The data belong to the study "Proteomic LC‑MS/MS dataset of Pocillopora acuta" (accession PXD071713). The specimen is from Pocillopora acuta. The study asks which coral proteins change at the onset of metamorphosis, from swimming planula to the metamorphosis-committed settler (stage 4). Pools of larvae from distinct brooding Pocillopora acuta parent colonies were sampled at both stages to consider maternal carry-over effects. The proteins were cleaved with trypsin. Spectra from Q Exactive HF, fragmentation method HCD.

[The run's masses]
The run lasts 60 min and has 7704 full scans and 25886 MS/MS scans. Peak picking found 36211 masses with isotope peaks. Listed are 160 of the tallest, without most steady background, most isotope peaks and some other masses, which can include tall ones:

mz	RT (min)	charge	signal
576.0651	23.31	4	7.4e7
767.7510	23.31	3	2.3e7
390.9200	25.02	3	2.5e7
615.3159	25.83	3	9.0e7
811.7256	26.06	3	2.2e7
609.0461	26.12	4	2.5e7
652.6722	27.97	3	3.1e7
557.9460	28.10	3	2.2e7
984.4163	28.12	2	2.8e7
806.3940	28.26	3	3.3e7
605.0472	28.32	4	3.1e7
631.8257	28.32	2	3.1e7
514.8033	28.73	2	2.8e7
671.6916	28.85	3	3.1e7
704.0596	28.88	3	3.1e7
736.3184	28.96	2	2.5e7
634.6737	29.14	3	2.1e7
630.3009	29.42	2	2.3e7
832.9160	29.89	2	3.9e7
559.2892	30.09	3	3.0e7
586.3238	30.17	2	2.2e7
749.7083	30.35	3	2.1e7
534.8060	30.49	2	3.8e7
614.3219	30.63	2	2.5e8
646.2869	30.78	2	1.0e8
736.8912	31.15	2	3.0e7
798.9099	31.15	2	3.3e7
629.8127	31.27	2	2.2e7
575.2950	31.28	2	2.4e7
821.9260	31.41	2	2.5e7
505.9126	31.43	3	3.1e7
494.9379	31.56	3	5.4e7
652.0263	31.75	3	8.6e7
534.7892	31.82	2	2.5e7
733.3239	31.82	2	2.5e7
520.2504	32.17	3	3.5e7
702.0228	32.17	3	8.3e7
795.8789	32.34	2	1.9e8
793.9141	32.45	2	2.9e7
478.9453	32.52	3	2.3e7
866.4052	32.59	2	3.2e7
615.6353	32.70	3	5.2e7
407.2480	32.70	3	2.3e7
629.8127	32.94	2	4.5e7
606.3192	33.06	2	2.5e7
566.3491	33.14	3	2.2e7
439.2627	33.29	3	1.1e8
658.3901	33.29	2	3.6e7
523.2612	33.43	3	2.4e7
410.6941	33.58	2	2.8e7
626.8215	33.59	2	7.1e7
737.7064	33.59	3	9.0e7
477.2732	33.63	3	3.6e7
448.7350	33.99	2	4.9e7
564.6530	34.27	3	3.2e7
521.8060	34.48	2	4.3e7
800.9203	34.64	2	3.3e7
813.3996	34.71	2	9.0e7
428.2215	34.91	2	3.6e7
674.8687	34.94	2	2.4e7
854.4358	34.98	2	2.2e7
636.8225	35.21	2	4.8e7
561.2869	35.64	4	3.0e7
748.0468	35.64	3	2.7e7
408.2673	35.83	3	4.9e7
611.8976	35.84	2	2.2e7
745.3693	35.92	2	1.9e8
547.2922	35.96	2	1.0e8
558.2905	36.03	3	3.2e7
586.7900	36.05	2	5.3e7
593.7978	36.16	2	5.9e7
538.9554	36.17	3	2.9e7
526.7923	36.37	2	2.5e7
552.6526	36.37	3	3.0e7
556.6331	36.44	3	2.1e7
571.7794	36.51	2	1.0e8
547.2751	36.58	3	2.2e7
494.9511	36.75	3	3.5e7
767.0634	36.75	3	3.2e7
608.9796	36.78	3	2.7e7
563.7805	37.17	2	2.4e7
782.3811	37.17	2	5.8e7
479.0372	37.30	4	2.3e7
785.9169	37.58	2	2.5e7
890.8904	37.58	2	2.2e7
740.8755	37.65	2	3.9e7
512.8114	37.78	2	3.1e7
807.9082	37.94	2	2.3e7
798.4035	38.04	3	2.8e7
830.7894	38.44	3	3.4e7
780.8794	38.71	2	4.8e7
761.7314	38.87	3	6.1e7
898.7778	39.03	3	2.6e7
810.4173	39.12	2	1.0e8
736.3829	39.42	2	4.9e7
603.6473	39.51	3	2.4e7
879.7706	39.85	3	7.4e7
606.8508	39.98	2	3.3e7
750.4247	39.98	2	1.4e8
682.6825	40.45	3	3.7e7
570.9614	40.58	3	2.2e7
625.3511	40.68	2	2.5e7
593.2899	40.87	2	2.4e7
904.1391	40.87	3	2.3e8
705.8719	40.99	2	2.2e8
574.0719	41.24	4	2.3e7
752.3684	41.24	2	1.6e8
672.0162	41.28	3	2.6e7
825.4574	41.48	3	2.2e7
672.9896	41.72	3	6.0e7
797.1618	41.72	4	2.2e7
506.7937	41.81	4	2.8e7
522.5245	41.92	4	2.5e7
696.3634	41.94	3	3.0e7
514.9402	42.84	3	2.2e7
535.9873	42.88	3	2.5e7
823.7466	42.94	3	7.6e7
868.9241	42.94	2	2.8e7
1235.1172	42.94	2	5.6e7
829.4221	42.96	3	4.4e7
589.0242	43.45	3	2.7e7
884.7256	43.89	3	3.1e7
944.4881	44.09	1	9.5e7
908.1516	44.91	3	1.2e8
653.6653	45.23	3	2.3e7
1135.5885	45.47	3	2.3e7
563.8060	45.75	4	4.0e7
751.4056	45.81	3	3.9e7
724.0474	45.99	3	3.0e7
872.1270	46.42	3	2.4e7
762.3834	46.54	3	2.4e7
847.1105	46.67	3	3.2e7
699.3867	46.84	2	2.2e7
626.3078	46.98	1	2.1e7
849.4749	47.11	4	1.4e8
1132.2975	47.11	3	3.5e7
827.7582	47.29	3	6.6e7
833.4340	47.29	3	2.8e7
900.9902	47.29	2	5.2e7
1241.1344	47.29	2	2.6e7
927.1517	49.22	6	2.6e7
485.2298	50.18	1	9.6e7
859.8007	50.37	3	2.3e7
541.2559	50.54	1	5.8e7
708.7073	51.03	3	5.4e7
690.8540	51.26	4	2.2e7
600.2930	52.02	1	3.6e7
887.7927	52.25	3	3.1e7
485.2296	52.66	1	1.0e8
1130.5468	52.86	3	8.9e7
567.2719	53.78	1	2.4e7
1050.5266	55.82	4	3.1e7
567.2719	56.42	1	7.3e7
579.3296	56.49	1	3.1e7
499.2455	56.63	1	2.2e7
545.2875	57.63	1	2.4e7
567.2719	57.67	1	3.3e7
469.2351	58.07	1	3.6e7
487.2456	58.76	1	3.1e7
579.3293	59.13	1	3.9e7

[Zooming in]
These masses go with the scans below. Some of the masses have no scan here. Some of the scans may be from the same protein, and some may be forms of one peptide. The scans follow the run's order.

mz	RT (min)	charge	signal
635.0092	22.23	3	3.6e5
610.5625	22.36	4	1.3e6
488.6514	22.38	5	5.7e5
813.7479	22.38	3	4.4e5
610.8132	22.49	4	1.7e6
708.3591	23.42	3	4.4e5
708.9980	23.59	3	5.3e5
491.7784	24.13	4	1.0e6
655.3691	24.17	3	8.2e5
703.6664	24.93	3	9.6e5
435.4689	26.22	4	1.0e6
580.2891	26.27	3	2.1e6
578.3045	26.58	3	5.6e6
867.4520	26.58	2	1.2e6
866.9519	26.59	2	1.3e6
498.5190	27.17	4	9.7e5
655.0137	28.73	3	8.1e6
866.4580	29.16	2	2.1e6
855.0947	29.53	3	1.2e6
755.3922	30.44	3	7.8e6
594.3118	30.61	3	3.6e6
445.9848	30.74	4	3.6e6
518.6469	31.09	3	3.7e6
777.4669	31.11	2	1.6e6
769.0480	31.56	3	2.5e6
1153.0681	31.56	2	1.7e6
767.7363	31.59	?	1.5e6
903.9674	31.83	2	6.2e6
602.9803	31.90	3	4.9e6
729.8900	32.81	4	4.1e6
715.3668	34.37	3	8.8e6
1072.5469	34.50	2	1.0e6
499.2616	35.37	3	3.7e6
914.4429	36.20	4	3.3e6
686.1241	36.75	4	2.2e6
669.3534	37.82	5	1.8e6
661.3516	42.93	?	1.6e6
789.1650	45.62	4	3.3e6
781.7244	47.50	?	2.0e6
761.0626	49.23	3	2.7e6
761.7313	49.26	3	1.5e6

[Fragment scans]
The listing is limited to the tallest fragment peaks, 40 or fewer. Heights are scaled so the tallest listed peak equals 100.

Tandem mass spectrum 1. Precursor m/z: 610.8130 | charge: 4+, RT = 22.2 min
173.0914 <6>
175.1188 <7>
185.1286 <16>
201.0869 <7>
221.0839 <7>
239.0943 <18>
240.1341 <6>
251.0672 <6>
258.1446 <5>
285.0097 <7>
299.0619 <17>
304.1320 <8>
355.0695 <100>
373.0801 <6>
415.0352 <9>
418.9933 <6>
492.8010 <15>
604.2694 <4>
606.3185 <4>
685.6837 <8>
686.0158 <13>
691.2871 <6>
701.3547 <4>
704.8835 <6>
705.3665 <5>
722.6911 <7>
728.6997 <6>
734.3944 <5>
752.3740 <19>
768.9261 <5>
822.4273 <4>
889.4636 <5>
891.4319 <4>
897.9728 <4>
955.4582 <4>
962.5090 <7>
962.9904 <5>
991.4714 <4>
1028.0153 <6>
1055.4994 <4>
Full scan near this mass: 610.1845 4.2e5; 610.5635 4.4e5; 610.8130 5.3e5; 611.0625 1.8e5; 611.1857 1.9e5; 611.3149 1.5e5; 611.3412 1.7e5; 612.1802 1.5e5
Interpretation: ALAEMEEEKAHTDQRLQALQK as its M+1 isotope 90%
Peak labels: 185.13: b2; 258.14: y2-NH3; 492.80: y8++; 685.68: y17+++; 686.02: y17+++ 13C; 704.88: y12++; 728.70: y18+++; 752.37: y19+++; 768.93: y13++; 889.46: y15-NH3++; 897.97: y15++; 962.51: y16++; 1028.02: y17++

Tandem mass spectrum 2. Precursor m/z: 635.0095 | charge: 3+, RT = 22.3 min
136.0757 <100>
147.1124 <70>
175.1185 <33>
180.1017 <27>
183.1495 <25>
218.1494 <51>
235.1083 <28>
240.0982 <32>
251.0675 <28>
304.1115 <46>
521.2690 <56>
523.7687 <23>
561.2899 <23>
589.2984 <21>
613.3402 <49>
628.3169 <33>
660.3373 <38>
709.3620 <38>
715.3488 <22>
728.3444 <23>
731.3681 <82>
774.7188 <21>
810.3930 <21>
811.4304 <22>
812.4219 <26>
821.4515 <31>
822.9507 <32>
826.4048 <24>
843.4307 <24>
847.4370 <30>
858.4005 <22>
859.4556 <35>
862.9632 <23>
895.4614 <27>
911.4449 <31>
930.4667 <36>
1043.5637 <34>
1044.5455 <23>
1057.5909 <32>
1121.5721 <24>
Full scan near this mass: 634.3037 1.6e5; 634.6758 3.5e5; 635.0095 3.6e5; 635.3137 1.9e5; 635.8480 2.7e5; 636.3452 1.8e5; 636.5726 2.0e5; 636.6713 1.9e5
Interpretation: IM[Oxidation]AERLEALKAAQQDAK as its M+1 isotope 99%
Peak labels: 147.11: y1; 218.15: y2; 589.30: y5; 613.34: b11-NH3++; 660.34: y6; 731.37: y7; 821.45: y15++; 859.46: y8; 930.47: b8; 1043.56: b9

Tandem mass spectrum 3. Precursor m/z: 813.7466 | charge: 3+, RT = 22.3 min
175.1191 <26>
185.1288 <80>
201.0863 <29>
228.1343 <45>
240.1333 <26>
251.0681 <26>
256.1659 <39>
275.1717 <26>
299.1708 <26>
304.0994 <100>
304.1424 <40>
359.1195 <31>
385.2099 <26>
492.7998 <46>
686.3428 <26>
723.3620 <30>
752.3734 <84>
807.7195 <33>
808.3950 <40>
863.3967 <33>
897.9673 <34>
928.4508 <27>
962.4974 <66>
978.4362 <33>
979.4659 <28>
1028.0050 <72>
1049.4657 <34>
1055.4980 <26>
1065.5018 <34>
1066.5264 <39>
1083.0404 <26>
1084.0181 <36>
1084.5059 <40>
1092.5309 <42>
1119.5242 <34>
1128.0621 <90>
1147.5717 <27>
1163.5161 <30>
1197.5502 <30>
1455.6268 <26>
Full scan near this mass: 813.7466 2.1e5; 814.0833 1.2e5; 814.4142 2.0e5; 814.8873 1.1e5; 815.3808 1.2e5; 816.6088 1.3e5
Interpretation: ALAEMEEEKAHTDQRLQALQK 90%
Peak labels: 185.13: b2; 201.09: int. AE; 256.17: b3; 275.17: y2; 385.21: b4; 492.80: y8++; 752.37: y19+++; 897.97: y15++; 962.50: y16++; 1028.01: y17++; 1083.04: b19++; 1084.02: y18-NH3++; 1084.51: b10-H2O; 1092.53: y18++; 1119.52: y19-NH3++; 1128.06: y19++; 1455.63: b13

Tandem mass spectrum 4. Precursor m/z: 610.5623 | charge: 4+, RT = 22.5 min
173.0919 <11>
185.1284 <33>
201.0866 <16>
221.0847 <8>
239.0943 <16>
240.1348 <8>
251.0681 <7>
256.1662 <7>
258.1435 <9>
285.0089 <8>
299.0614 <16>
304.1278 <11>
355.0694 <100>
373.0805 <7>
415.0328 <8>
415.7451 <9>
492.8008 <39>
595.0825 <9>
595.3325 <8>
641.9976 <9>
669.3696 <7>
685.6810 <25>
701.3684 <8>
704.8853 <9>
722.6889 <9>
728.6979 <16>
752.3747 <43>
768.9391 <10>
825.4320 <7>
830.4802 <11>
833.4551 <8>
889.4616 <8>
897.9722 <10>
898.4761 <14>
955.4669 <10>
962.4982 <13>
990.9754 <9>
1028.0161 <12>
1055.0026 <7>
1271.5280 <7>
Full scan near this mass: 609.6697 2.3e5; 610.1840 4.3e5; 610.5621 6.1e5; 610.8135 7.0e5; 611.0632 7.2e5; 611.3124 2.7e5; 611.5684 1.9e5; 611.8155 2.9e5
The same neutral mass as scan 3, in a different charge state and at about the same time. The peaks in common include scan 3's b2, b3, y8++, y15++, y16++, y17++ and y19+++.
Interpretation: ALAEMEEEKAHTDQRLQALQK 99%
Peak labels: 173.09: int. AE-CO; 185.13: b2; 201.09: int. AE; 256.17: b3; 258.14: y2-NH3; 492.80: y8++; 642.00: y16+++; 669.37: y11++; 685.68: y17+++; 704.89: y12++; 728.70: y18+++; 752.37: y19+++; 768.94: y13++; 833.46: y14++; 889.46: y15-NH3++; 897.97: y15++; 898.48: y15++ 13C; 962.50: y16++; 990.98: b17++; 1028.02: y17++

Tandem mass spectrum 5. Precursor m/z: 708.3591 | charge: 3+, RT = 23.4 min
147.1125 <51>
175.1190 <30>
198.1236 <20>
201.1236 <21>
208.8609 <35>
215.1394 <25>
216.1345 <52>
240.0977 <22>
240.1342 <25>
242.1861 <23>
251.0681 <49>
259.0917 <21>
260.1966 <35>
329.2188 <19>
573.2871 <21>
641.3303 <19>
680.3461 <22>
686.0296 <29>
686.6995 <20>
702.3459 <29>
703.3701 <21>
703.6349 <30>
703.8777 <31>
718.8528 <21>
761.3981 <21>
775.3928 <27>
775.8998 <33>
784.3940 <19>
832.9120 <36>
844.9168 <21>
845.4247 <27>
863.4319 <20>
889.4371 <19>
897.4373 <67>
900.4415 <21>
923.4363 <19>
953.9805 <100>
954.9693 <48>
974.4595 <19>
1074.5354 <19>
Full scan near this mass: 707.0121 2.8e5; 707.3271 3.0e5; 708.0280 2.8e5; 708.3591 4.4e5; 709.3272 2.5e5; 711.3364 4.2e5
Interpretation: SKLEDINNRYQAETAELK as its M+1 isotope 90%
Peak labels: 147.11: y1; 198.12: b2-H2O; 216.13: b2; 242.19: y2-H2O; 260.20: y2; 329.22: b3; 573.29: b5; 702.35: p-NH3+++; 718.85: y12++; 761.40: y7; 775.39: y13++; 775.90: y13++ 13C; 832.91: y14++; 897.44: y15++; 923.44: b16-NH3++; 953.98: y16++

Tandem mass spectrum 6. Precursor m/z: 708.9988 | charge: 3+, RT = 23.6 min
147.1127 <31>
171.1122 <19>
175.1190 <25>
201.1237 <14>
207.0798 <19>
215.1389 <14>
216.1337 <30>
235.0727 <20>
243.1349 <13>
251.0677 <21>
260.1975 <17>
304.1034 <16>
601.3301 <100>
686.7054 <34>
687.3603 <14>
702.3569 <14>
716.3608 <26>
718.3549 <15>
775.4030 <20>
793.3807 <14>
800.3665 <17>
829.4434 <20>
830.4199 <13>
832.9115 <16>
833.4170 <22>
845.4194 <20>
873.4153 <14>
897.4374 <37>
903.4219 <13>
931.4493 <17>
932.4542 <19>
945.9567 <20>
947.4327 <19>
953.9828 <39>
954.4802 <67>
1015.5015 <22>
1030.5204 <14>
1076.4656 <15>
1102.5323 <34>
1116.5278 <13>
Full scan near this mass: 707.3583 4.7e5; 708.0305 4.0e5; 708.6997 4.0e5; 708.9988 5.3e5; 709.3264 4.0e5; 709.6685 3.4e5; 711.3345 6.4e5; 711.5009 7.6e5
Interpretation: M[Oxidation]SPSKSM[Oxidation]ELSGEIDPETVR 90%
Peak labels: 175.12: y1; 207.08: a2; 235.07: b2; 601.33: y5; 716.36: y6; 829.44: y7; 845.42: y15-NH3++; 897.44: y16++; 945.96: y17++; 1015.50: y9; 1102.53: y10

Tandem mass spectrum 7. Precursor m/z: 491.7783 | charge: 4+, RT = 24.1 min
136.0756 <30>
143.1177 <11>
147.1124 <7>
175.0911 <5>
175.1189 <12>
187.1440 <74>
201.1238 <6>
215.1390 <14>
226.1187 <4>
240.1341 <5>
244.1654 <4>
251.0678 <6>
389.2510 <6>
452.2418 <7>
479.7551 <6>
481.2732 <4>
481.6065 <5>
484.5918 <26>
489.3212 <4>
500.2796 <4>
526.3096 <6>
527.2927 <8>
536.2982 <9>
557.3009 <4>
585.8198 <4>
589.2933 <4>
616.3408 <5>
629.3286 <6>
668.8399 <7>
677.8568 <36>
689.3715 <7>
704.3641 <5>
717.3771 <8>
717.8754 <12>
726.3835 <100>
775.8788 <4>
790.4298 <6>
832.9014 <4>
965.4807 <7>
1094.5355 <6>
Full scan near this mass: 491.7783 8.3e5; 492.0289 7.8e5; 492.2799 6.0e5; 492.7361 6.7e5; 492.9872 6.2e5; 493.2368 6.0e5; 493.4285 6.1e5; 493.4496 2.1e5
Interpretation: TLGIKPPGEISGRTPSPTR 99%
Peak labels: 175.12: y1; 187.14: a2; 201.12: int. IS; 215.14: b2; 244.17: a3; 452.24: y13+++; 479.76: y9++; 484.59: y14+++; 527.29: y15+++; 536.30: y10++; 557.30: y5; 629.33: y12++; 677.86: y13++; 717.38: y14-H2O++; 717.88: y14-NH3++; 726.38: y14++; 790.43: y15++

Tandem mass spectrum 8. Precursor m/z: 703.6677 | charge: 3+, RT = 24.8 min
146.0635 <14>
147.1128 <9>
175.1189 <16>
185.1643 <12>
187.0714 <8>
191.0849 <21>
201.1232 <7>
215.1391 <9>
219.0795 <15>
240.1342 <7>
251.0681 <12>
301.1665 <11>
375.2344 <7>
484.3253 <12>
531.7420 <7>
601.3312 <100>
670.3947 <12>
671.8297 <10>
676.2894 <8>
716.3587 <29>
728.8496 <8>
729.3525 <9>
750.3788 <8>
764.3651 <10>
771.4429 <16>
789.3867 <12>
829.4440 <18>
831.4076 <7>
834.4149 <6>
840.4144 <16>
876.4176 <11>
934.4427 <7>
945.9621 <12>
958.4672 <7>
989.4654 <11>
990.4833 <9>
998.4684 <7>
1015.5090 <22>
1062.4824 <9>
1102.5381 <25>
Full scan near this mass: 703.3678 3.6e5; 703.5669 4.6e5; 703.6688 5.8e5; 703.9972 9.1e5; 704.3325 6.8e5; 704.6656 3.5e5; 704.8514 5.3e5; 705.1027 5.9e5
Relative to scan 6, this peptide measures about 15.99 Da lighter. Shared peaks include that scan's y1, y5, y6, y7, y9, y10 and y17++. Moved by the same mass: that scan's b2 to 219.08.
Interpretation: MSPSKSM[Oxidation]ELSGEIDPETVR 99%
Peak labels: 175.12: y1; 187.07: int. GE; 191.08: a2; 201.12: int. LS; 219.08: b2; 301.17: y5++; 375.23: y3; 601.33: y5; 716.36: y6; 829.44: y7; 945.96: y17++; 989.47: y18++; 998.47: y9-NH3; 1015.51: y9; 1102.54: y10

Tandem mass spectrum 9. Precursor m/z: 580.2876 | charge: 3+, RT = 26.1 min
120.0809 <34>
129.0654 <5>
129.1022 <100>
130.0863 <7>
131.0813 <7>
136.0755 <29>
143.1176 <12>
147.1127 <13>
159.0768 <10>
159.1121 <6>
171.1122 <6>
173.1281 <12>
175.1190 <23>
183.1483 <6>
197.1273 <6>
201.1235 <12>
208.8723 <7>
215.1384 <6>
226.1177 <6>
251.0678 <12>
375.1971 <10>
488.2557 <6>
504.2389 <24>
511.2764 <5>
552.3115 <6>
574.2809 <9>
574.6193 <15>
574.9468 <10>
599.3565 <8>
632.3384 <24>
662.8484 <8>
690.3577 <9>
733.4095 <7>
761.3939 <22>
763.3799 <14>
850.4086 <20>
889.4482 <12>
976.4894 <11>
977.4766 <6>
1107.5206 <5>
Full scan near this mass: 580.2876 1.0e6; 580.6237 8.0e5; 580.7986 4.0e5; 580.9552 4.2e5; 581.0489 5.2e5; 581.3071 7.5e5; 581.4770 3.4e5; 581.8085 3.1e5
Interpretation: SALRDFAQSMKEAER 99%
Peak labels: 120.08: imm F; 131.08: a2; 159.08: b2; 175.12: y1; 375.20: y3; 504.24: y4; 574.28: p-H2O+++; 574.62: p-NH3+++; 632.34: y5; 690.36: b6; 761.39: b7; 763.38: y6; 850.41: y7; 889.45: b8; 976.49: b9; 1107.52: b10

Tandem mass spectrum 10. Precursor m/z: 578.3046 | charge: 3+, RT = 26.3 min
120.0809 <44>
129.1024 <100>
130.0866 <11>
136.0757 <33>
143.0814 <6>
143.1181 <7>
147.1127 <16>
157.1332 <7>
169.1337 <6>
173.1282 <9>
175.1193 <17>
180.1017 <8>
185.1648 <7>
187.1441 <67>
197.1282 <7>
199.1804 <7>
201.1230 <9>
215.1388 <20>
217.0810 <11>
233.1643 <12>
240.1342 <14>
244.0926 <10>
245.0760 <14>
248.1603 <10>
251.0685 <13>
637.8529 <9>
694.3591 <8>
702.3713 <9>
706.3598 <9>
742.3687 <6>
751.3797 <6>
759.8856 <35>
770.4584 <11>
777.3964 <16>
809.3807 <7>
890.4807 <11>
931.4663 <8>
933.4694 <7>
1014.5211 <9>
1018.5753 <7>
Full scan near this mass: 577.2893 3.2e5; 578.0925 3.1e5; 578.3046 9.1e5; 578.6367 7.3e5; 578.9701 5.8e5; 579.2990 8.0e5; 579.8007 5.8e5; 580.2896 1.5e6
Interpretation: TLDEAGQKIASLEETK 99%
Peak labels: 129.10: y1-H2O; 130.09: y1-NH3; 147.11: y1; 180.10: y3-H2O++; 187.14: a2; 197.13: b2-H2O; 215.14: b2; 248.16: y2; 637.85: y12++; 702.37: y13++; 706.36: y6; 759.89: y14++; 777.40: y7; 890.48: y8; 1018.58: y9

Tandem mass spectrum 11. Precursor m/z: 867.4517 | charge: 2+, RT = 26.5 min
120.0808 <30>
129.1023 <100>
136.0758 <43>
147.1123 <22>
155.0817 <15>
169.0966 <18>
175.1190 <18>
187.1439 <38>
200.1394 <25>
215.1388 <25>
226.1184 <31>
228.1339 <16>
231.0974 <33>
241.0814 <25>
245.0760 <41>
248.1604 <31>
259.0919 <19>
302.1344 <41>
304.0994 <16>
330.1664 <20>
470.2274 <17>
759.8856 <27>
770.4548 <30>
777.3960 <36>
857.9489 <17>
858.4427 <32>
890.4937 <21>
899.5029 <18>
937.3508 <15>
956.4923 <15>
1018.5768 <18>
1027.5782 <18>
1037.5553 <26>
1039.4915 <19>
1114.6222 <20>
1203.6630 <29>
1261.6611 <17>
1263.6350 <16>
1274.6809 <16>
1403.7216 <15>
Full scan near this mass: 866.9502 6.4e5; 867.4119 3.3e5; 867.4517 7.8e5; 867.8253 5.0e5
Interpretation: TLDEAGQKIASLEETK as its M+1 isotope 99%
Peak labels: 129.10: y1-H2O; 147.11: y1; 187.14: a2; 215.14: b2; 248.16: y2; 330.17: b3; 759.89: y14++; 777.40: y7; 857.95: p-H2O++; 858.44: p-NH3++; 890.49: y8; 956.49: b9; 1018.58: y9; 1203.66: y11; 1274.68: y12; 1403.72: y13

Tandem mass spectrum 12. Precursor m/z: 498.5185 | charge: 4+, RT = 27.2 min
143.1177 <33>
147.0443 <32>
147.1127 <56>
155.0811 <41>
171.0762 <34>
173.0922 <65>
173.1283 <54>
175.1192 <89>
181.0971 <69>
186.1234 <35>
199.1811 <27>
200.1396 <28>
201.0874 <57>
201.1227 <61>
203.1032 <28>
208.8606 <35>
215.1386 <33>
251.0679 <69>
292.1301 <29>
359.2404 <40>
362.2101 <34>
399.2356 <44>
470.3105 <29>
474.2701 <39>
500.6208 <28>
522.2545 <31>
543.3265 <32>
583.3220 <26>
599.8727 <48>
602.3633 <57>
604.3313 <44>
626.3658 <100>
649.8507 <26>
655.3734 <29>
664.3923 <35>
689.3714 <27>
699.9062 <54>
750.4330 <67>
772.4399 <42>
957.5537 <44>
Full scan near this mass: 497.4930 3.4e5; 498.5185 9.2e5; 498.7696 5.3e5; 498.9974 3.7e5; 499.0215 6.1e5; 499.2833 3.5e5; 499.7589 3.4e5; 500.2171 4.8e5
Interpretation: YQAETAELKNQIKDLAR 99%
Peak labels: 175.12: y1; 292.13: b2; 359.24: y3; 474.27: y4; 500.62: y13+++; 543.33: y9++; 599.87: y10++; 602.36: y5; 655.37: y11-H2O++; 664.39: y11++; 699.91: y12++; 750.43: y13++; 957.55: y8

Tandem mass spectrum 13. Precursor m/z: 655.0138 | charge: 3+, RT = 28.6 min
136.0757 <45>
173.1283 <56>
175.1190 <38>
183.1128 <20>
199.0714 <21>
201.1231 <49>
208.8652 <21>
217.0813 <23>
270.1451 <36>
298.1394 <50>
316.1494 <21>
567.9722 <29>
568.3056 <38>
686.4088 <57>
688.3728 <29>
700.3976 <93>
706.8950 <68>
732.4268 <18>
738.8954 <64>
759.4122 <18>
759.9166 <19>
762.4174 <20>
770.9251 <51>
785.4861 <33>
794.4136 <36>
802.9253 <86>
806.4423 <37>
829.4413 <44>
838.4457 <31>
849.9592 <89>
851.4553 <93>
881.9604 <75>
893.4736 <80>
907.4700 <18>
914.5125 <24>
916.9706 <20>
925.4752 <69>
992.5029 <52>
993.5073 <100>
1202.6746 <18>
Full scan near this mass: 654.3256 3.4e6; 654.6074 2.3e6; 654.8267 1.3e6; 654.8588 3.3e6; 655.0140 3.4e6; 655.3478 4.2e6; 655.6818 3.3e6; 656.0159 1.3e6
Interpretation: LSSAQTALM[Oxidation]LQEETIRR 90%
Peak labels: 173.13: a2; 175.12: y1; 183.11: b2-H2O; 201.12: b2; 270.15: b3-H2O; 688.37: y11++; 706.90: y12-CH4SO++; 738.90: y12++; 770.93: y13-CH4SO++; 794.41: y13-NH3++; 802.93: y13++; 806.44: y14-CH4SO++; 829.44: y14-H2O++; 838.45: y14++; 849.96: y15-CH4SO++; 881.96: y15++; 893.47: y16-CH4SO++; 916.97: y16-NH3++; 925.48: y16++

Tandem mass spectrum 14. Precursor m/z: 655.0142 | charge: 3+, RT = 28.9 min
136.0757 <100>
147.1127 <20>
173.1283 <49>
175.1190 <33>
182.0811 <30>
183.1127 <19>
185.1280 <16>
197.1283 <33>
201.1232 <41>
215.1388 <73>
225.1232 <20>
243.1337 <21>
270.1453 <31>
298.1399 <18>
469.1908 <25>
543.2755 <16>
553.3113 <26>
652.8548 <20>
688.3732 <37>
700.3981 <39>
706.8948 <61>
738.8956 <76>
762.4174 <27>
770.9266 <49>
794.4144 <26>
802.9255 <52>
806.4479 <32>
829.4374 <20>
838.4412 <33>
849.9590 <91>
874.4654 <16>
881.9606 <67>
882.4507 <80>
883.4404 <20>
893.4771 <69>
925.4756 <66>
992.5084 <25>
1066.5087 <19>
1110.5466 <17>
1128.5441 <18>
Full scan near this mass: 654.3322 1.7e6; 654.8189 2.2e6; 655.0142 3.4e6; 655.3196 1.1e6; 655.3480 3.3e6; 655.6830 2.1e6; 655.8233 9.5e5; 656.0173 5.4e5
The same precursor as scan 13 and at about the same time. The peaks in common include that scan's b2, y1, y11++, y12++, y13++, y14++, y15++ and y16++.
Interpretation: LSSAQTALM[Oxidation]LQEETIRR 99%
Peak labels: 173.13: a2; 175.12: y1; 183.11: b2-H2O; 201.12: b2; 270.15: b3-H2O; 652.85: y10++; 688.37: y11++; 706.89: y12-CH4SO++; 738.90: y12++; 770.93: y13-CH4SO++; 794.41: y13-NH3++; 802.93: y13++; 806.45: y14-CH4SO++; 829.44: y14-H2O++; 838.44: y14++; 849.96: y15-CH4SO++; 881.96: y15++; 893.48: y16-CH4SO++; 925.48: y16++

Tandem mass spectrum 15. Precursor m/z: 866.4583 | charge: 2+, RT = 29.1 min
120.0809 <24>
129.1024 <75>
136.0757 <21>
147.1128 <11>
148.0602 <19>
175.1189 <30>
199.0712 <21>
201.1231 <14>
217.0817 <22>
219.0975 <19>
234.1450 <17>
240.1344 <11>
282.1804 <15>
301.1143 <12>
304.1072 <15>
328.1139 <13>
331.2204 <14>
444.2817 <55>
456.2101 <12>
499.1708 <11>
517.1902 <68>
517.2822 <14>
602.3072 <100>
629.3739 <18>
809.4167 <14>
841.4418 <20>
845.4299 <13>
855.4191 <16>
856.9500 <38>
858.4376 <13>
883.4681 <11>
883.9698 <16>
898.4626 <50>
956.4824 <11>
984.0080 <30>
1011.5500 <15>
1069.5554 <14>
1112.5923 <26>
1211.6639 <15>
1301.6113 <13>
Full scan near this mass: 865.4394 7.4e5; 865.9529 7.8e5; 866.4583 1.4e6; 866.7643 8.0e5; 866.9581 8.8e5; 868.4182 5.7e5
Interpretation: ISVLDSSLAQAEGERR as its M+1 isotope 90%
Peak labels: 175.12: y1; 201.12: b2; 282.18: b3-H2O; 331.22: y2; 517.28: y4; 602.31: y11++; 809.42: y15++; 845.43: y7; 856.95: p-H2O++; 1301.61: y12-NH3

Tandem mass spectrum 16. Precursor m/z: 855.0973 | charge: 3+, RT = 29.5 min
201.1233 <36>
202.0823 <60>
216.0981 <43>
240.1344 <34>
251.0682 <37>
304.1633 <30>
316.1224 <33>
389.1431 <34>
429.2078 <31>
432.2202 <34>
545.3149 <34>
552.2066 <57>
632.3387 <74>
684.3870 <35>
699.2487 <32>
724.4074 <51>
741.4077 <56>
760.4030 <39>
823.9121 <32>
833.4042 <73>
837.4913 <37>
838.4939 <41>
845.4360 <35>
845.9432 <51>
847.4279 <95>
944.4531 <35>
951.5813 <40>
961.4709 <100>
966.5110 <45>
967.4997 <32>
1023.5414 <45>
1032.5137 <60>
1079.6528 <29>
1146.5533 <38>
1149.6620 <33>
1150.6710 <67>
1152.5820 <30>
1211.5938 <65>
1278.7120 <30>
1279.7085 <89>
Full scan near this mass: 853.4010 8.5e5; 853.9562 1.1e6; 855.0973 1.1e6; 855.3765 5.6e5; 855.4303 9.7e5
Interpretation: EKVTELSLSLNDSNANSQSLQER as its M+1 isotope 85%
Peak labels: 240.13: b2-H2O; 304.16: y2; 432.22: y3; 545.31: y4; 632.34: y5; 760.40: y6; 847.43: y7; 944.45: y8-NH3; 961.47: y8; 1032.51: y9; 1146.55: y10

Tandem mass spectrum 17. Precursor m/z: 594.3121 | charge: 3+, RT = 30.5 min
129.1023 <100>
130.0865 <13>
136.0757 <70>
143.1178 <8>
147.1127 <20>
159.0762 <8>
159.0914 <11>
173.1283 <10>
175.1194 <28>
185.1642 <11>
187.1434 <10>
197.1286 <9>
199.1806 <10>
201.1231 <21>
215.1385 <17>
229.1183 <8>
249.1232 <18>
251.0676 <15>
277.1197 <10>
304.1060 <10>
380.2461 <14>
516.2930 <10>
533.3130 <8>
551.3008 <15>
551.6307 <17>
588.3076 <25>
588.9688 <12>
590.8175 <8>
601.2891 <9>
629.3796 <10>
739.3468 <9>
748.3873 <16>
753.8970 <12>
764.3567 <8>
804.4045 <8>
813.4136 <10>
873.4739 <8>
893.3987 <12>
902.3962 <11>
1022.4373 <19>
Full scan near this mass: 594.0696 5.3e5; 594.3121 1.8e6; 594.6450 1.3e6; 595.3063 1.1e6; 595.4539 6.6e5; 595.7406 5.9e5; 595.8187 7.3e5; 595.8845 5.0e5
Interpretation: ERDSIYEELLTTRR 99%
Peak labels: 136.08: imm Y; 175.12: y1; 380.25: y6++; 516.29: y4-NH3; 533.31: y4; 588.31: p-H2O+++; 590.82: y9++; 601.29: b5; 629.38: y5-NH3; 748.39: y12++; 764.36: b6; 893.40: b7; 1022.44: b8

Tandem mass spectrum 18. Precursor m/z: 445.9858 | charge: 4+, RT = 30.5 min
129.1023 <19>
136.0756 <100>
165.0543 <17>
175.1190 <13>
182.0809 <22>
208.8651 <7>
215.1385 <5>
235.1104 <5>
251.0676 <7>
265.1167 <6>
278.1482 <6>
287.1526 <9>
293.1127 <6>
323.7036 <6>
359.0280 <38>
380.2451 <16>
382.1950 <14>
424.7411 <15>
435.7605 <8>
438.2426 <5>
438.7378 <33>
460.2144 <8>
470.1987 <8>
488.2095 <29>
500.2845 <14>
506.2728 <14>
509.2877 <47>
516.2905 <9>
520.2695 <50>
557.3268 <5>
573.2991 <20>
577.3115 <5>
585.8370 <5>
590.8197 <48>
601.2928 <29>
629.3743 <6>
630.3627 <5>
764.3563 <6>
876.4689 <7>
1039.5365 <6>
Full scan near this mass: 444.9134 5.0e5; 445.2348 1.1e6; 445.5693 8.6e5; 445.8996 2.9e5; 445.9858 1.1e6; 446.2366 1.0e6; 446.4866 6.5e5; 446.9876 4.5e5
The same neutral mass as scan 17, in a different charge state and at about the same time. The peaks in common include that scan's b5, b6, y1, y6++ and y9++.
Interpretation: ERDSIYEELLTTRR 90%
Peak labels: 136.08: imm Y; 175.12: y1; 215.14: int. LT; 265.12: int. YE-CO; 293.11: int. YE; 323.70: y5++; 380.25: y6++; 435.76: y7-H2O++; 460.21: a4; 470.20: b4-H2O; 488.21: b4; 500.28: y8-H2O++; 509.29: y8++; 516.29: y4-NH3; 573.30: a5; 590.82: y9++; 601.29: b5; 629.37: y5-NH3; 764.36: b6

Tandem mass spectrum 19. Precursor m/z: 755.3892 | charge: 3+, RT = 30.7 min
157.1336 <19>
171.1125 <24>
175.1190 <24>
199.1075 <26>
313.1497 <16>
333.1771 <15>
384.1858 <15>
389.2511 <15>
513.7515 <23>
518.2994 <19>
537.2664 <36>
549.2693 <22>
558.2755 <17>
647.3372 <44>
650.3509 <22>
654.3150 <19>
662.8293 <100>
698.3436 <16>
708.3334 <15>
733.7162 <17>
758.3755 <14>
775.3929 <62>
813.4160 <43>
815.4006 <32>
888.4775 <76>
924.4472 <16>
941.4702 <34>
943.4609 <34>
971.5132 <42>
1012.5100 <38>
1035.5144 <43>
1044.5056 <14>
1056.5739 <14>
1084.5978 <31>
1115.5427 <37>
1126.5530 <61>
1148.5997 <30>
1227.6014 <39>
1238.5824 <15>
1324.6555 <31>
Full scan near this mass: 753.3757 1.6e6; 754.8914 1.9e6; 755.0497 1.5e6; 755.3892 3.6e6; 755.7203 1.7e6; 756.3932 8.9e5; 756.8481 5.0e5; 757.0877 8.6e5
Interpretation: GADGRLSSAQTALM[Oxidation]LQEETIR as its M+1 isotope 99%
Peak labels: 175.12: y1; 389.25: y3; 513.75: b11-H2O++; 549.27: b12-H2O++; 558.28: b12++; 647.34: y5; 733.72: p-CH4SO+++; 758.38: y6-NH3; 775.39: y6; 815.40: b9; 888.48: y7; 943.46: b10; 971.51: y8-CH4SO; 1035.51: y8; 1044.51: b11; 1084.60: y9-CH4SO; 1115.54: b12; 1148.60: y9

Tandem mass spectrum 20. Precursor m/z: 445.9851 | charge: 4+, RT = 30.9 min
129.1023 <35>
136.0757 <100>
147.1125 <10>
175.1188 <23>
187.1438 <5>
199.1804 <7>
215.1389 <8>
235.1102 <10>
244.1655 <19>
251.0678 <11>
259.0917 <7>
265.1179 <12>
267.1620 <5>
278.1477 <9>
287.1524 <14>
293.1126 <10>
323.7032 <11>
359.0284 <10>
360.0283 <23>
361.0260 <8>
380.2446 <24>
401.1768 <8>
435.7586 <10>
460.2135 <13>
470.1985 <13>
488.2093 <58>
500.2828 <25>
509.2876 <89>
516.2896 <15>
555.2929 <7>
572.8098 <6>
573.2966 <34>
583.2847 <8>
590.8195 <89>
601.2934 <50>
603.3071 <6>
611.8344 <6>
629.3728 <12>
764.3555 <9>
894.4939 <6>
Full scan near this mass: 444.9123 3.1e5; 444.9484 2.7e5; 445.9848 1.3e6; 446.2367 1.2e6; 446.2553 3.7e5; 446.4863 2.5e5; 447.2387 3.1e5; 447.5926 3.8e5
Same precursor as scan 18 and at about the same time. The peaks in common include scan 18's b4, b5, b6, y1, y5++, y6++, y8++ and y9++.
Interpretation: ERDSIYEELLTTRR 99%
Peak labels: 136.08: imm Y; 175.12: y1; 187.14: int. LT-CO; 215.14: int. LT; 259.09: int. EE; 265.12: int. YE-CO; 267.16: y4++; 293.11: int. YE; 323.70: y5++; 380.24: y6++; 401.18: b3; 435.76: y7-H2O++; 460.21: a4; 470.20: b4-H2O; 488.21: b4; 500.28: y8-H2O++; 509.29: y8++; 516.29: y4-NH3; 573.30: a5; 583.28: b5-H2O; 590.82: y9++; 601.29: b5; 629.37: y5-NH3; 764.36: b6

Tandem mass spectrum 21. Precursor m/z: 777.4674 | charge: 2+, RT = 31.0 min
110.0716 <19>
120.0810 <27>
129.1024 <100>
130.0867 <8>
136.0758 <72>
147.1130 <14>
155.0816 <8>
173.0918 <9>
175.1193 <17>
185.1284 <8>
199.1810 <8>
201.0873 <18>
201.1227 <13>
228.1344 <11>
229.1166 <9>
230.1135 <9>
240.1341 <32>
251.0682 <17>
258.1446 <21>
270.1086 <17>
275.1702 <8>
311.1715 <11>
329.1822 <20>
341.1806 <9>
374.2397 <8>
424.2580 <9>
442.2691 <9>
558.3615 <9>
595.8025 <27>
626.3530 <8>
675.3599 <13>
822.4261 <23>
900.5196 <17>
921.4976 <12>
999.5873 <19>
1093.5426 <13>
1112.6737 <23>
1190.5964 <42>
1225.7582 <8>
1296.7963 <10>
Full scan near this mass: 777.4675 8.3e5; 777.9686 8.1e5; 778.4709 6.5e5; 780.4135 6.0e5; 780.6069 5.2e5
Interpretation: EKAILVNEVALVQK 99%
Peak labels: 129.10: y1-H2O; 130.09: y1-NH3; 147.11: y1; 240.13: b2-H2O; 258.14: b2; 275.17: y2; 311.17: b3-H2O; 329.18: b3; 374.24: y3; 424.26: b4-H2O; 442.27: b4; 558.36: y5; 900.52: y8; 999.59: y9; 1112.67: y10; 1225.76: y11; 1296.80: y12

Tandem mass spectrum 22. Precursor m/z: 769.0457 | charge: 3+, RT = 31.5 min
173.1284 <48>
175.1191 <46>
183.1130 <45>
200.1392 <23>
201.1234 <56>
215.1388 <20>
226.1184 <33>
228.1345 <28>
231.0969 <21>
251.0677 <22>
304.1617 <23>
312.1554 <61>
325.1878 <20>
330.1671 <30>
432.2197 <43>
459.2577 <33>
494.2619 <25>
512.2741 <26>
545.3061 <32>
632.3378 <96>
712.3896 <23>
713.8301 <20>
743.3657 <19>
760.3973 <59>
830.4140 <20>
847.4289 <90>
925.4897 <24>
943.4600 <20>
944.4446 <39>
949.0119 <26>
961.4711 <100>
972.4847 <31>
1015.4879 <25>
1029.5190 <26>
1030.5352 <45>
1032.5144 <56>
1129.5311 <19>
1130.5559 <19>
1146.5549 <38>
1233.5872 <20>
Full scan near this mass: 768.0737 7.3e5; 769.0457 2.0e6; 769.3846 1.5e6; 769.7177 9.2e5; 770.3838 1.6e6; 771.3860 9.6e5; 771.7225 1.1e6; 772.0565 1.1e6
Interpretation: VTELSLSLNDSNANSQSLQER 99%
Peak labels: 173.13: a2; 175.12: y1; 183.11: b2-H2O; 200.14: int. LN-CO; 201.12: b2; 228.13: int. LN; 231.10: int. TE; 304.16: y2; 312.16: b3-H2O; 330.17: b3; 432.22: y3; 512.27: b5-H2O; 545.31: y4; 632.34: y5; 712.39: b7-H2O; 743.37: y6-NH3; 760.40: y6; 847.43: y7; 943.46: y8-H2O; 944.44: y8-NH3; 961.47: y8; 1015.49: y9-NH3; 1032.51: y9; 1129.53: y10-NH3; 1146.55: y10; 1233.59: y11

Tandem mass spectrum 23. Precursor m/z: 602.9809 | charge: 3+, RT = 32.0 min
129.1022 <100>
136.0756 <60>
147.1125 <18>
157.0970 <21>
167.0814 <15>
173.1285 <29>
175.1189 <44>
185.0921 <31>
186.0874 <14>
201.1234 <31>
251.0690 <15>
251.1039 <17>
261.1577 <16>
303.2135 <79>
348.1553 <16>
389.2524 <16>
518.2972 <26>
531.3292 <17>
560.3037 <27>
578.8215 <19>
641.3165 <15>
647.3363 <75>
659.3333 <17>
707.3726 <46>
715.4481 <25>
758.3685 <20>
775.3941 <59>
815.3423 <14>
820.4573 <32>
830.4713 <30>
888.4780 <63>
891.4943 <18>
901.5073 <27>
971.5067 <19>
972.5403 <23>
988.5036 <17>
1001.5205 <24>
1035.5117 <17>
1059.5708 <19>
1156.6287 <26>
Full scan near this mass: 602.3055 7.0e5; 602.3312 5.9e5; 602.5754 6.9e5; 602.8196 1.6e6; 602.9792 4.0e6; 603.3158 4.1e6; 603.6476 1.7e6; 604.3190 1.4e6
Interpretation: LSSAQTALM[Oxidation]LQEETIR 99%
Peak labels: 173.13: a2; 175.12: y1; 201.12: b2; 389.25: y3; 518.30: y4; 647.34: y5; 659.33: b7; 758.37: y6-NH3; 775.39: y6; 888.48: y7; 1035.51: y8

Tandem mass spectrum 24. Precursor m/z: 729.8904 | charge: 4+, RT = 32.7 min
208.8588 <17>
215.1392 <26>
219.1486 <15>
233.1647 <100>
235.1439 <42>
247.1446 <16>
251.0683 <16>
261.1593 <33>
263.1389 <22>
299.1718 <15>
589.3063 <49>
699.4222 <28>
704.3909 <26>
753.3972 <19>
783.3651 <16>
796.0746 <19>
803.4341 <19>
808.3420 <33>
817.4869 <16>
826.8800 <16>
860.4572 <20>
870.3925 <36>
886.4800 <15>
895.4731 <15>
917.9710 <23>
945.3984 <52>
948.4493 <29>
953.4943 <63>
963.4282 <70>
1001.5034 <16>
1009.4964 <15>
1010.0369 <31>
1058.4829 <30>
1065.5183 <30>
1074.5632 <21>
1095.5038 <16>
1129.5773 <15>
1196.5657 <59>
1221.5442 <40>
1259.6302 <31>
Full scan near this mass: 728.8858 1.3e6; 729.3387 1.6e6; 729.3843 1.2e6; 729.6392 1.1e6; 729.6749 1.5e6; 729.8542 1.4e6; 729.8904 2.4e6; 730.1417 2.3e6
Interpretation: TIQGLQQQIADTEHAHAQKLVELTSR as its M+1 isotope 85%
Peak labels: 215.14: b2; 299.17: int. IQG; 704.39: y6; 817.49: y7; 860.46: y15++; 917.97: y16++; 953.49: y17++; 1001.50: y18-NH3++; 1010.04: y18++; 1129.58: y20-NH3++

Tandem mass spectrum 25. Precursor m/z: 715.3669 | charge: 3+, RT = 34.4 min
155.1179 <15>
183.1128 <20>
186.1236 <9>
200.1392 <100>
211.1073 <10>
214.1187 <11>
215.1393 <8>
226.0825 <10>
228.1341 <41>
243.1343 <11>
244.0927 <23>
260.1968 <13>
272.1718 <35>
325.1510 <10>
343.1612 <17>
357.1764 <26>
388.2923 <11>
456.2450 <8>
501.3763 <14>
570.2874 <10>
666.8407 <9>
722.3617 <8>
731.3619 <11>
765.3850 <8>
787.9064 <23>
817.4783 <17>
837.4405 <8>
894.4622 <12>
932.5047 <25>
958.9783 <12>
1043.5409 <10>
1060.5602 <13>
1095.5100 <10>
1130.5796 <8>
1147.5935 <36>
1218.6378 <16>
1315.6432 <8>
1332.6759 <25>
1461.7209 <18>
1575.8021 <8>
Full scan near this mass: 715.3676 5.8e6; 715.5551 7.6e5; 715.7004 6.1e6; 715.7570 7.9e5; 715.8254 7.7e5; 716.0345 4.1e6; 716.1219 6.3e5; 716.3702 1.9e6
Interpretation: NLENVLENASQDNSDLKLK 99%
Peak labels: 186.12: int. NV-CO; 200.14: a2; 211.11: b2-NH3; 214.12: int. NV; 215.14: int. LE-CO; 226.08: int. EN-H2O; 228.13: b2; 243.13: int. LE; 244.09: int. EN; 260.20: y2; 325.15: int. ENV-H2O; 343.16: int. ENV; 357.18: b3; 388.29: y3; 456.25: int. LENV; 501.38: y4; 570.29: b5; 666.84: y12++; 722.36: y13-H2O++; 731.36: y13++; 787.91: y14++; 817.48: y7; 837.44: y15++; 894.46: y16++; 932.50: y8; 958.98: y17++; 1043.54: y9-NH3; 1060.56: y9; 1147.59: y10; 1218.64: y11; 1315.64: y12-NH3; 1332.68: y12; 1461.72: y13

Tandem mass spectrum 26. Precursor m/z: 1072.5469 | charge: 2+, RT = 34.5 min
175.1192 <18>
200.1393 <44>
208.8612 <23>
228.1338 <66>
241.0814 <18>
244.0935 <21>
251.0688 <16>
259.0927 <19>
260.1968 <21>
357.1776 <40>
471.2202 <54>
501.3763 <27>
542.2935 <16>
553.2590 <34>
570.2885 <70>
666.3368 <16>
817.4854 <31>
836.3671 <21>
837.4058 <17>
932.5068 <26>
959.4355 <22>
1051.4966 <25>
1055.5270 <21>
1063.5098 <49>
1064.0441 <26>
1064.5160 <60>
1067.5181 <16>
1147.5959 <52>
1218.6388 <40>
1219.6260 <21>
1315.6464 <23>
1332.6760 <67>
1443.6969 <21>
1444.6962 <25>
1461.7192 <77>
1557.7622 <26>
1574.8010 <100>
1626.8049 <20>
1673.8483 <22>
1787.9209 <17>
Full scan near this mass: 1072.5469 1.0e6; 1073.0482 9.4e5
The same neutral mass as scan 25, in a different charge state and at about the same time. The peaks in common include scan 25's y2, y4, y7, y8, y10, y11, y12 and y13.
Interpretation: NLENVLENASQDNSDLKLK 99%
Peak labels: 200.14: a2; 228.13: b2; 244.09: int. EN; 260.20: y2; 357.18: b3; 471.22: b4; 501.38: y4; 542.29: a5; 553.26: b5-NH3; 570.29: b5; 817.49: y7; 932.51: y8; 1147.60: y10; 1218.64: y11; 1315.65: y12-NH3; 1332.68: y12; 1443.70: y13-H2O; 1444.70: y13-NH3; 1461.72: y13; 1574.80: y14; 1787.92: y16

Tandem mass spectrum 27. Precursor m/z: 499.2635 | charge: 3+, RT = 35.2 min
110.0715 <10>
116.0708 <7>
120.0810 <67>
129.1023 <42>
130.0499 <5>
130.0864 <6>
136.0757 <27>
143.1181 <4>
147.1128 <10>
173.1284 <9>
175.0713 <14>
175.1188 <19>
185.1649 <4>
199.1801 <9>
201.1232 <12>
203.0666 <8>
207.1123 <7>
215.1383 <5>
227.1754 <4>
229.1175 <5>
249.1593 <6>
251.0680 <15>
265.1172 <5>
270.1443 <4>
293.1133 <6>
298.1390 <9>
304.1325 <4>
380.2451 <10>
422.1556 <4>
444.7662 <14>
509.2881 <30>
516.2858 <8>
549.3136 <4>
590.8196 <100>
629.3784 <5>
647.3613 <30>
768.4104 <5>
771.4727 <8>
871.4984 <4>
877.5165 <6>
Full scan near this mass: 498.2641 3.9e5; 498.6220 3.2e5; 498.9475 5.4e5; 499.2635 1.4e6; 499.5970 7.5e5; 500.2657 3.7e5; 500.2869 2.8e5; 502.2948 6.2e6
Compared with scan 20, the neutral mass is about 285.14 Da lighter. Recurring here: that scan's y1, y6++, y8++ and y9++. Shifted by that mass: that scan's b4 to 203.07 (b2 here).
Interpretation: DSIYEELLTTRR 99%
Peak labels: 136.08: imm Y; 173.13: int. SI-CO; 175.07: a2; 175.12: y1; 199.18: int. LL-CO; 201.12: int. SI; 203.07: b2; 215.14: int. LT; 227.18: int. LL; 265.12: int. YE-CO; 293.11: int. YE; 298.14: b3-H2O; 380.25: y6++; 422.16: int. YEE; 444.77: y7++; 509.29: y8++; 516.29: y4-NH3; 590.82: y9++; 629.38: y5-NH3; 647.36: y10++; 871.50: y7-NH3

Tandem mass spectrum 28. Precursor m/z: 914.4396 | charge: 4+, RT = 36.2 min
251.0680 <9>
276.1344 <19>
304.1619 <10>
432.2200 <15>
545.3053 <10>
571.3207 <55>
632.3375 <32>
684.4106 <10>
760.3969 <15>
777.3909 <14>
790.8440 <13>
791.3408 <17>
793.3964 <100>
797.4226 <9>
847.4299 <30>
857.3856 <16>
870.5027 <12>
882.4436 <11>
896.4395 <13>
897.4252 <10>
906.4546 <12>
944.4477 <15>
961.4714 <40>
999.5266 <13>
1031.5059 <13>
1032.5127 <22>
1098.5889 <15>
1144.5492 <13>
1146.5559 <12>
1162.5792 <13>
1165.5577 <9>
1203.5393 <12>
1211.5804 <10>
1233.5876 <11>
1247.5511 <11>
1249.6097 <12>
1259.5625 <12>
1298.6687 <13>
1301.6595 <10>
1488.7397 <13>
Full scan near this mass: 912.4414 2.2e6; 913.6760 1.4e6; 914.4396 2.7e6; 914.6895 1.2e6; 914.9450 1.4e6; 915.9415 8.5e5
Against scan 22, this peptide measures about 1349.61 Da heavier. Recurring here: scan 22's y4, y5, y6, y7, y8, y9, y10 and y11.
Interpretation: TEEEEQAFKEKVTELSLSLN[Deamidated]DSNANSQSLQER 50% / TEEEEQAFKEKVTELSLSLNDSNANSQSLQER as its M+1 isotope 35%
The 1 Da shift has two readings: isotope or deamidation.
Peak labels (best match): 304.16: y2; 432.22: y3; 545.31: y4; 632.34: y5; 760.40: y6; 847.43: y7; 896.44: b15++; 944.45: y8-NH3; 961.47: y8; 1031.51: b18-NH3++; 1032.51: y9; 1144.55: y21-H2O++; 1146.56: y10; 1211.58: b21++; 1233.59: y11

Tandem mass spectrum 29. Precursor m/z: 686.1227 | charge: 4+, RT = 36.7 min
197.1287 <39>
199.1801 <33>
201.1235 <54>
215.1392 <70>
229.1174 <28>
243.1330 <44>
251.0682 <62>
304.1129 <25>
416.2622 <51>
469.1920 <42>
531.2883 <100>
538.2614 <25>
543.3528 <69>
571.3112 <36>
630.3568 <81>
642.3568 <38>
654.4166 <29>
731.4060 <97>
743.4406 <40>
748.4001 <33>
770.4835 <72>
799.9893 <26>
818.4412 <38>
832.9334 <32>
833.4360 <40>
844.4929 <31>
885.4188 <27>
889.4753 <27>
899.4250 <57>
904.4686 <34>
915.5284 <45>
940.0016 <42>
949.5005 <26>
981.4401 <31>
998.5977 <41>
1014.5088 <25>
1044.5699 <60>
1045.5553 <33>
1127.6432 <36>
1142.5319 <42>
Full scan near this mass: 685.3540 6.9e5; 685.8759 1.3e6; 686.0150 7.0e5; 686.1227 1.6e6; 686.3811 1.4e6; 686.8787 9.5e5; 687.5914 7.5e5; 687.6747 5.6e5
Interpretation: KEALEAENQELLLSKEALTVDLQR as its M+1 isotope 98%
Peak labels: 197.13: int. LT-H2O; 201.12: int. LS; 215.14: int. LT; 229.12: int. DL; 243.13: int. LE; 416.26: y3; 531.29: y4; 571.31: b5; 630.36: y5; 642.36: b6; 731.41: y6; 743.44: y13++; 799.99: y14++; 844.49: y7; 904.47: b16-H2O++; 915.53: y8; 940.00: b17-H2O++; 1044.57: y9; 1142.53: b10

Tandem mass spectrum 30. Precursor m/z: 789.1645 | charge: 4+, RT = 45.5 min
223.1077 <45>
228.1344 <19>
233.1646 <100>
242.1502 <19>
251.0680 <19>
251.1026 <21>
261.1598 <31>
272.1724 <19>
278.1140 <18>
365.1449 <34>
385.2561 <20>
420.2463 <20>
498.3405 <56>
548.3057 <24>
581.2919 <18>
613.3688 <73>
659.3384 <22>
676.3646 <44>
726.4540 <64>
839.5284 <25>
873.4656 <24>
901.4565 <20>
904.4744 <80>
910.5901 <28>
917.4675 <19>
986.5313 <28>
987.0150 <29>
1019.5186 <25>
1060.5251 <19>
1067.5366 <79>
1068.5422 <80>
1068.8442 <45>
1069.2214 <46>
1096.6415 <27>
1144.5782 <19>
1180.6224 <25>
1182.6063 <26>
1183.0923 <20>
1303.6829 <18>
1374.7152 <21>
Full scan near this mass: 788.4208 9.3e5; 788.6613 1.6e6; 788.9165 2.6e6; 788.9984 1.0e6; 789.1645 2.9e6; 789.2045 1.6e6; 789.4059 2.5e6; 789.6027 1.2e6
Interpretation: GLAEN[Deamidated]IASLKSEKESLETALYDLQQTATK as its M+1 isotope 45% / GLAENIASLKSEKESLETALYDLQQTATK as its M+2 isotope 40%
The 1 Da shift has two readings: isotope or deamidation.
Peak labels (best match): 242.15: b3; 420.25: y4; 548.31: y5; 581.29: b6-H2O; 659.34: y6-NH3; 676.36: y6; 904.47: y8; 987.02: b19++; 1067.54: y9; 1068.54: y9 13C; 1180.62: y10; 1182.61: b22++

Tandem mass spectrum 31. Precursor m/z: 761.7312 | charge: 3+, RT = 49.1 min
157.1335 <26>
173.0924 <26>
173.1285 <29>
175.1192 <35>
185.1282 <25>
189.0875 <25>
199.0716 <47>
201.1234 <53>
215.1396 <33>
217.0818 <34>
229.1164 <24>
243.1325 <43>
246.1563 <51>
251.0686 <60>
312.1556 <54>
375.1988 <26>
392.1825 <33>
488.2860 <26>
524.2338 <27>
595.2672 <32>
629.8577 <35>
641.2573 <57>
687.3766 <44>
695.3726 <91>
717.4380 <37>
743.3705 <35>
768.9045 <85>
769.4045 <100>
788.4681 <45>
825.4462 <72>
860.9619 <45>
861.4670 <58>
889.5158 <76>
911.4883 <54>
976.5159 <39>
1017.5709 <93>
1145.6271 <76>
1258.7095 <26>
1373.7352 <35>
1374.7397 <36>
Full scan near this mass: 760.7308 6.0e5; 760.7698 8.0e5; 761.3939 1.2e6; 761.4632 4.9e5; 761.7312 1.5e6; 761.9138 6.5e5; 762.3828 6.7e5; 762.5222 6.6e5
Interpretation: ESLETALYDLQQTATKLEAR as its M+3 isotope 99%
Peak labels: 157.13: int. AL-CO; 173.09: int. TA; 173.13: int. SL-CO; 175.12: y1; 185.13: int. AL; 189.09: a2; 199.07: b2-H2O; 201.12: int. SL; 215.14: int. LE-CO; 217.08: b2; 229.12: int. DL; 243.13: int. LE; 246.16: y2; 312.16: b3-H2O; 375.20: y3; 392.18: int. LYD; 488.29: y4; 629.86: y11++; 687.38: y12++; 768.90: y13++; 769.40: y13++ 13C; 788.47: y7; 825.45: y14++; 860.96: y15++; 861.47: y15++ 13C; 889.52: y8; 911.49: y16++; 1017.57: y9; 1145.63: y10; 1258.71: y11; 1373.74: y12; 1374.74: y12 13C

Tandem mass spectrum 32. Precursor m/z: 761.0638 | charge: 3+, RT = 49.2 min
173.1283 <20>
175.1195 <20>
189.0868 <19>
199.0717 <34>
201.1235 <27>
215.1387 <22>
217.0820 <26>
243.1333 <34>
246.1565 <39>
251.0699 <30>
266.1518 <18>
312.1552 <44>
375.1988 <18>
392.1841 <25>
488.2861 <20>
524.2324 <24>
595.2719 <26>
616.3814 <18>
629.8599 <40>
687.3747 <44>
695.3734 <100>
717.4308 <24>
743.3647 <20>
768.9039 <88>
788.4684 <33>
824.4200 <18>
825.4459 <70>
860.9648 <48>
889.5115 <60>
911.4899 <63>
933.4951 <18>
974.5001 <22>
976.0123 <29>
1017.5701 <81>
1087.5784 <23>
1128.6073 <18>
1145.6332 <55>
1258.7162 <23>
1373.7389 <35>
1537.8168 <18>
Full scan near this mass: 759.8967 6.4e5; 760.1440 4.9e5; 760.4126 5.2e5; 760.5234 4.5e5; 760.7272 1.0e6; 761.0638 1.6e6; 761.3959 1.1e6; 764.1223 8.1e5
Interpretation: ESLETALYDLQQTATKLEAR as its M+1 isotope 99%
Peak labels: 173.13: int. SL-CO; 175.12: y1; 189.09: a2; 199.07: b2-H2O; 201.12: int. SL; 215.14: int. LE-CO; 217.08: b2; 243.13: int. LE; 246.16: y2; 312.16: b3-H2O; 375.20: y3; 392.18: int. LYD; 488.29: y4; 616.38: y5; 629.86: y11++; 687.37: y12++; 717.43: y6; 768.90: y13++; 788.47: y7; 825.45: y14++; 860.96: y15++; 889.51: y8; 911.49: y16++; 976.01: y17++; 1017.57: y9; 1128.61: y10-NH3; 1145.63: y10; 1258.72: y11; 1373.74: y12

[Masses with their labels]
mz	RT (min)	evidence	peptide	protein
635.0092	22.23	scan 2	IM[Oxidation]AERLEALKAAQQDAK as its M+1 isotope	Rootletin-like coiled-coil domain-containing protein (A0A3M6V0K0)
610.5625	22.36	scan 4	ALAEMEEEKAHTDQRLQALQK	Rootletin-like coiled-coil domain-containing protein (A0A3M6V0K0)
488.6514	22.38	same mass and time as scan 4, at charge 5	ALAEMEEEKAHTDQRLQALQK	Rootletin-like coiled-coil domain-containing protein (A0A3M6V0K0)
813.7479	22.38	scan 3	ALAEMEEEKAHTDQRLQALQK	Rootletin-like coiled-coil domain-containing protein (A0A3M6V0K0)
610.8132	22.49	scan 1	ALAEMEEEKAHTDQRLQALQK as its M+1 isotope	Rootletin-like coiled-coil domain-containing protein (A0A3M6V0K0)
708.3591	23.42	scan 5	SKLEDINNRYQAETAELK as its M+1 isotope	Rootletin-like coiled-coil domain-containing protein (A0A3M6V0K0)
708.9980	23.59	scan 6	M[Oxidation]SPSKSM[Oxidation]ELSGEIDPETVR	Rootletin-like coiled-coil domain-containing protein (A0A3M6V0K0)
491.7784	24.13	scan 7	TLGIKPPGEISGRTPSPTR	Rootletin-like coiled-coil domain-containing protein (A0A3M6V0K0)
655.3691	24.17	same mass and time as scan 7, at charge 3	TLGIKPPGEISGRTPSPTR	Rootletin-like coiled-coil domain-containing protein (A0A3M6V0K0)
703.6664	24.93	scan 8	MSPSKSM[Oxidation]ELSGEIDPETVR	Rootletin-like coiled-coil domain-containing protein (A0A3M6V0K0)
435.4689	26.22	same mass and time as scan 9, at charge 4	SALRDFAQSMKEAER	Rootletin-like coiled-coil domain-containing protein (A0A3M6V0K0)
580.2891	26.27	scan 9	SALRDFAQSMKEAER	Rootletin-like coiled-coil domain-containing protein (A0A3M6V0K0)
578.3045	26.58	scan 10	TLDEAGQKIASLEETK	Rootletin-like coiled-coil domain-containing protein (A0A3M6V0K0)
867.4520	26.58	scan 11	TLDEAGQKIASLEETK as its M+1 isotope	Rootletin-like coiled-coil domain-containing protein (A0A3M6V0K0)
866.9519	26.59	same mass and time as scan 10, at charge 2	TLDEAGQKIASLEETK	Rootletin-like coiled-coil domain-containing protein (A0A3M6V0K0)
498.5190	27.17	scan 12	YQAETAELKNQIKDLAR	Rootletin-like coiled-coil domain-containing protein (A0A3M6V0K0)
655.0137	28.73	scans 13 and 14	LSSAQTALM[Oxidation]LQEETIRR	Rootletin-like coiled-coil domain-containing protein (A0A3M6V0K0)
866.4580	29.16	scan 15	ISVLDSSLAQAEGERR as its M+1 isotope	Rootletin-like coiled-coil domain-containing protein (A0A3M6V0K0)
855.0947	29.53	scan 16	EKVTELSLSLNDSNANSQSLQER as its M+1 isotope	Rootletin-like coiled-coil domain-containing protein (A0A3M6V0K0)
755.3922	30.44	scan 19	GADGRLSSAQTALM[Oxidation]LQEETIR as its M+1 isotope	Rootletin-like coiled-coil domain-containing protein (A0A3M6V0K0)
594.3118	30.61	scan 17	ERDSIYEELLTTRR	Rootletin-like coiled-coil domain-containing protein (A0A3M6V0K0)
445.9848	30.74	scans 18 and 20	ERDSIYEELLTTRR	Rootletin-like coiled-coil domain-containing protein (A0A3M6V0K0)
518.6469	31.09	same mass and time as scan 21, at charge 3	EKAILVNEVALVQK	Rootletin-like coiled-coil domain-containing protein (A0A3M6V0K0)
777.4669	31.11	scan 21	EKAILVNEVALVQK	Rootletin-like coiled-coil domain-containing protein (A0A3M6V0K0)
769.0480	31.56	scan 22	VTELSLSLNDSNANSQSLQER	Rootletin-like coiled-coil domain-containing protein (A0A3M6V0K0)
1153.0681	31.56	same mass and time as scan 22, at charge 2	VTELSLSLNDSNANSQSLQER	Rootletin-like coiled-coil domain-containing protein (A0A3M6V0K0)
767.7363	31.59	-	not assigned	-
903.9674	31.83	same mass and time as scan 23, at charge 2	LSSAQTALM[Oxidation]LQEETIR	Rootletin-like coiled-coil domain-containing protein (A0A3M6V0K0)
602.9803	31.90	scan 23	LSSAQTALM[Oxidation]LQEETIR	Rootletin-like coiled-coil domain-containing protein (A0A3M6V0K0)
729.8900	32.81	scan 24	TIQGLQQQIADTEHAHAQKLVELTSR as its M+1 isotope	Rootletin-like coiled-coil domain-containing protein (A0A3M6V0K0)
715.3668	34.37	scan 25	NLENVLENASQDNSDLKLK	Rootletin-like coiled-coil domain-containing protein (A0A3M6V0K0)
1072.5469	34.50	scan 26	NLENVLENASQDNSDLKLK	Rootletin-like coiled-coil domain-containing protein (A0A3M6V0K0)
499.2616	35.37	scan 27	DSIYEELLTTRR	Rootletin-like coiled-coil domain-containing protein (A0A3M6V0K0)
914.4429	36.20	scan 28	TEEEEQAFKEKVTELSLSLN[Deamidated]DSNANSQSLQER (uncertain)	Rootletin-like coiled-coil domain-containing protein (A0A3M6V0K0)
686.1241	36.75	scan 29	KEALEAENQELLLSKEALTVDLQR as its M+1 isotope	Rootletin-like coiled-coil domain-containing protein (A0A3M6V0K0)
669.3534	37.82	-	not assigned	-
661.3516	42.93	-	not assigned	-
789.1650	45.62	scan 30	GLAEN[Deamidated]IASLKSEKESLETALYDLQQTATK as its M+1 isotope (uncertain)	Rootletin-like coiled-coil domain-containing protein (A0A3M6V0K0)
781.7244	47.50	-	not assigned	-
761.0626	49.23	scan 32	ESLETALYDLQQTATKLEAR as its M+1 isotope	Rootletin-like coiled-coil domain-containing protein (A0A3M6V0K0)
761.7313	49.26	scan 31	ESLETALYDLQQTATKLEAR as its M+3 isotope	Rootletin-like coiled-coil domain-containing protein (A0A3M6V0K0)

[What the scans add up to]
- Scans 1, 2, 3, 4, 5, 6, 7, 8, 9, 10, 11, 12, 13, 14, 15, 16, 17, 18, 19, 20, 21, 22, 23, 24, 25, 26, 27, 28, 29, 30, 31 and 32: 23 peptides of Rootletin-like coiled-coil domain-containing protein (pdam_00009995, A0A3M6V0K0, Pocillopora damicornis). These scans cover residues 862-875, 914-970, 1054-1067, 1142-1167, 1259-1274, 1406-1424, 1463-1481, 1519-1552, 1567-1587, 1598-1619, 1631-1646, 1746-1777, 1794-1810 and 1952-1977 of its 2148 residues.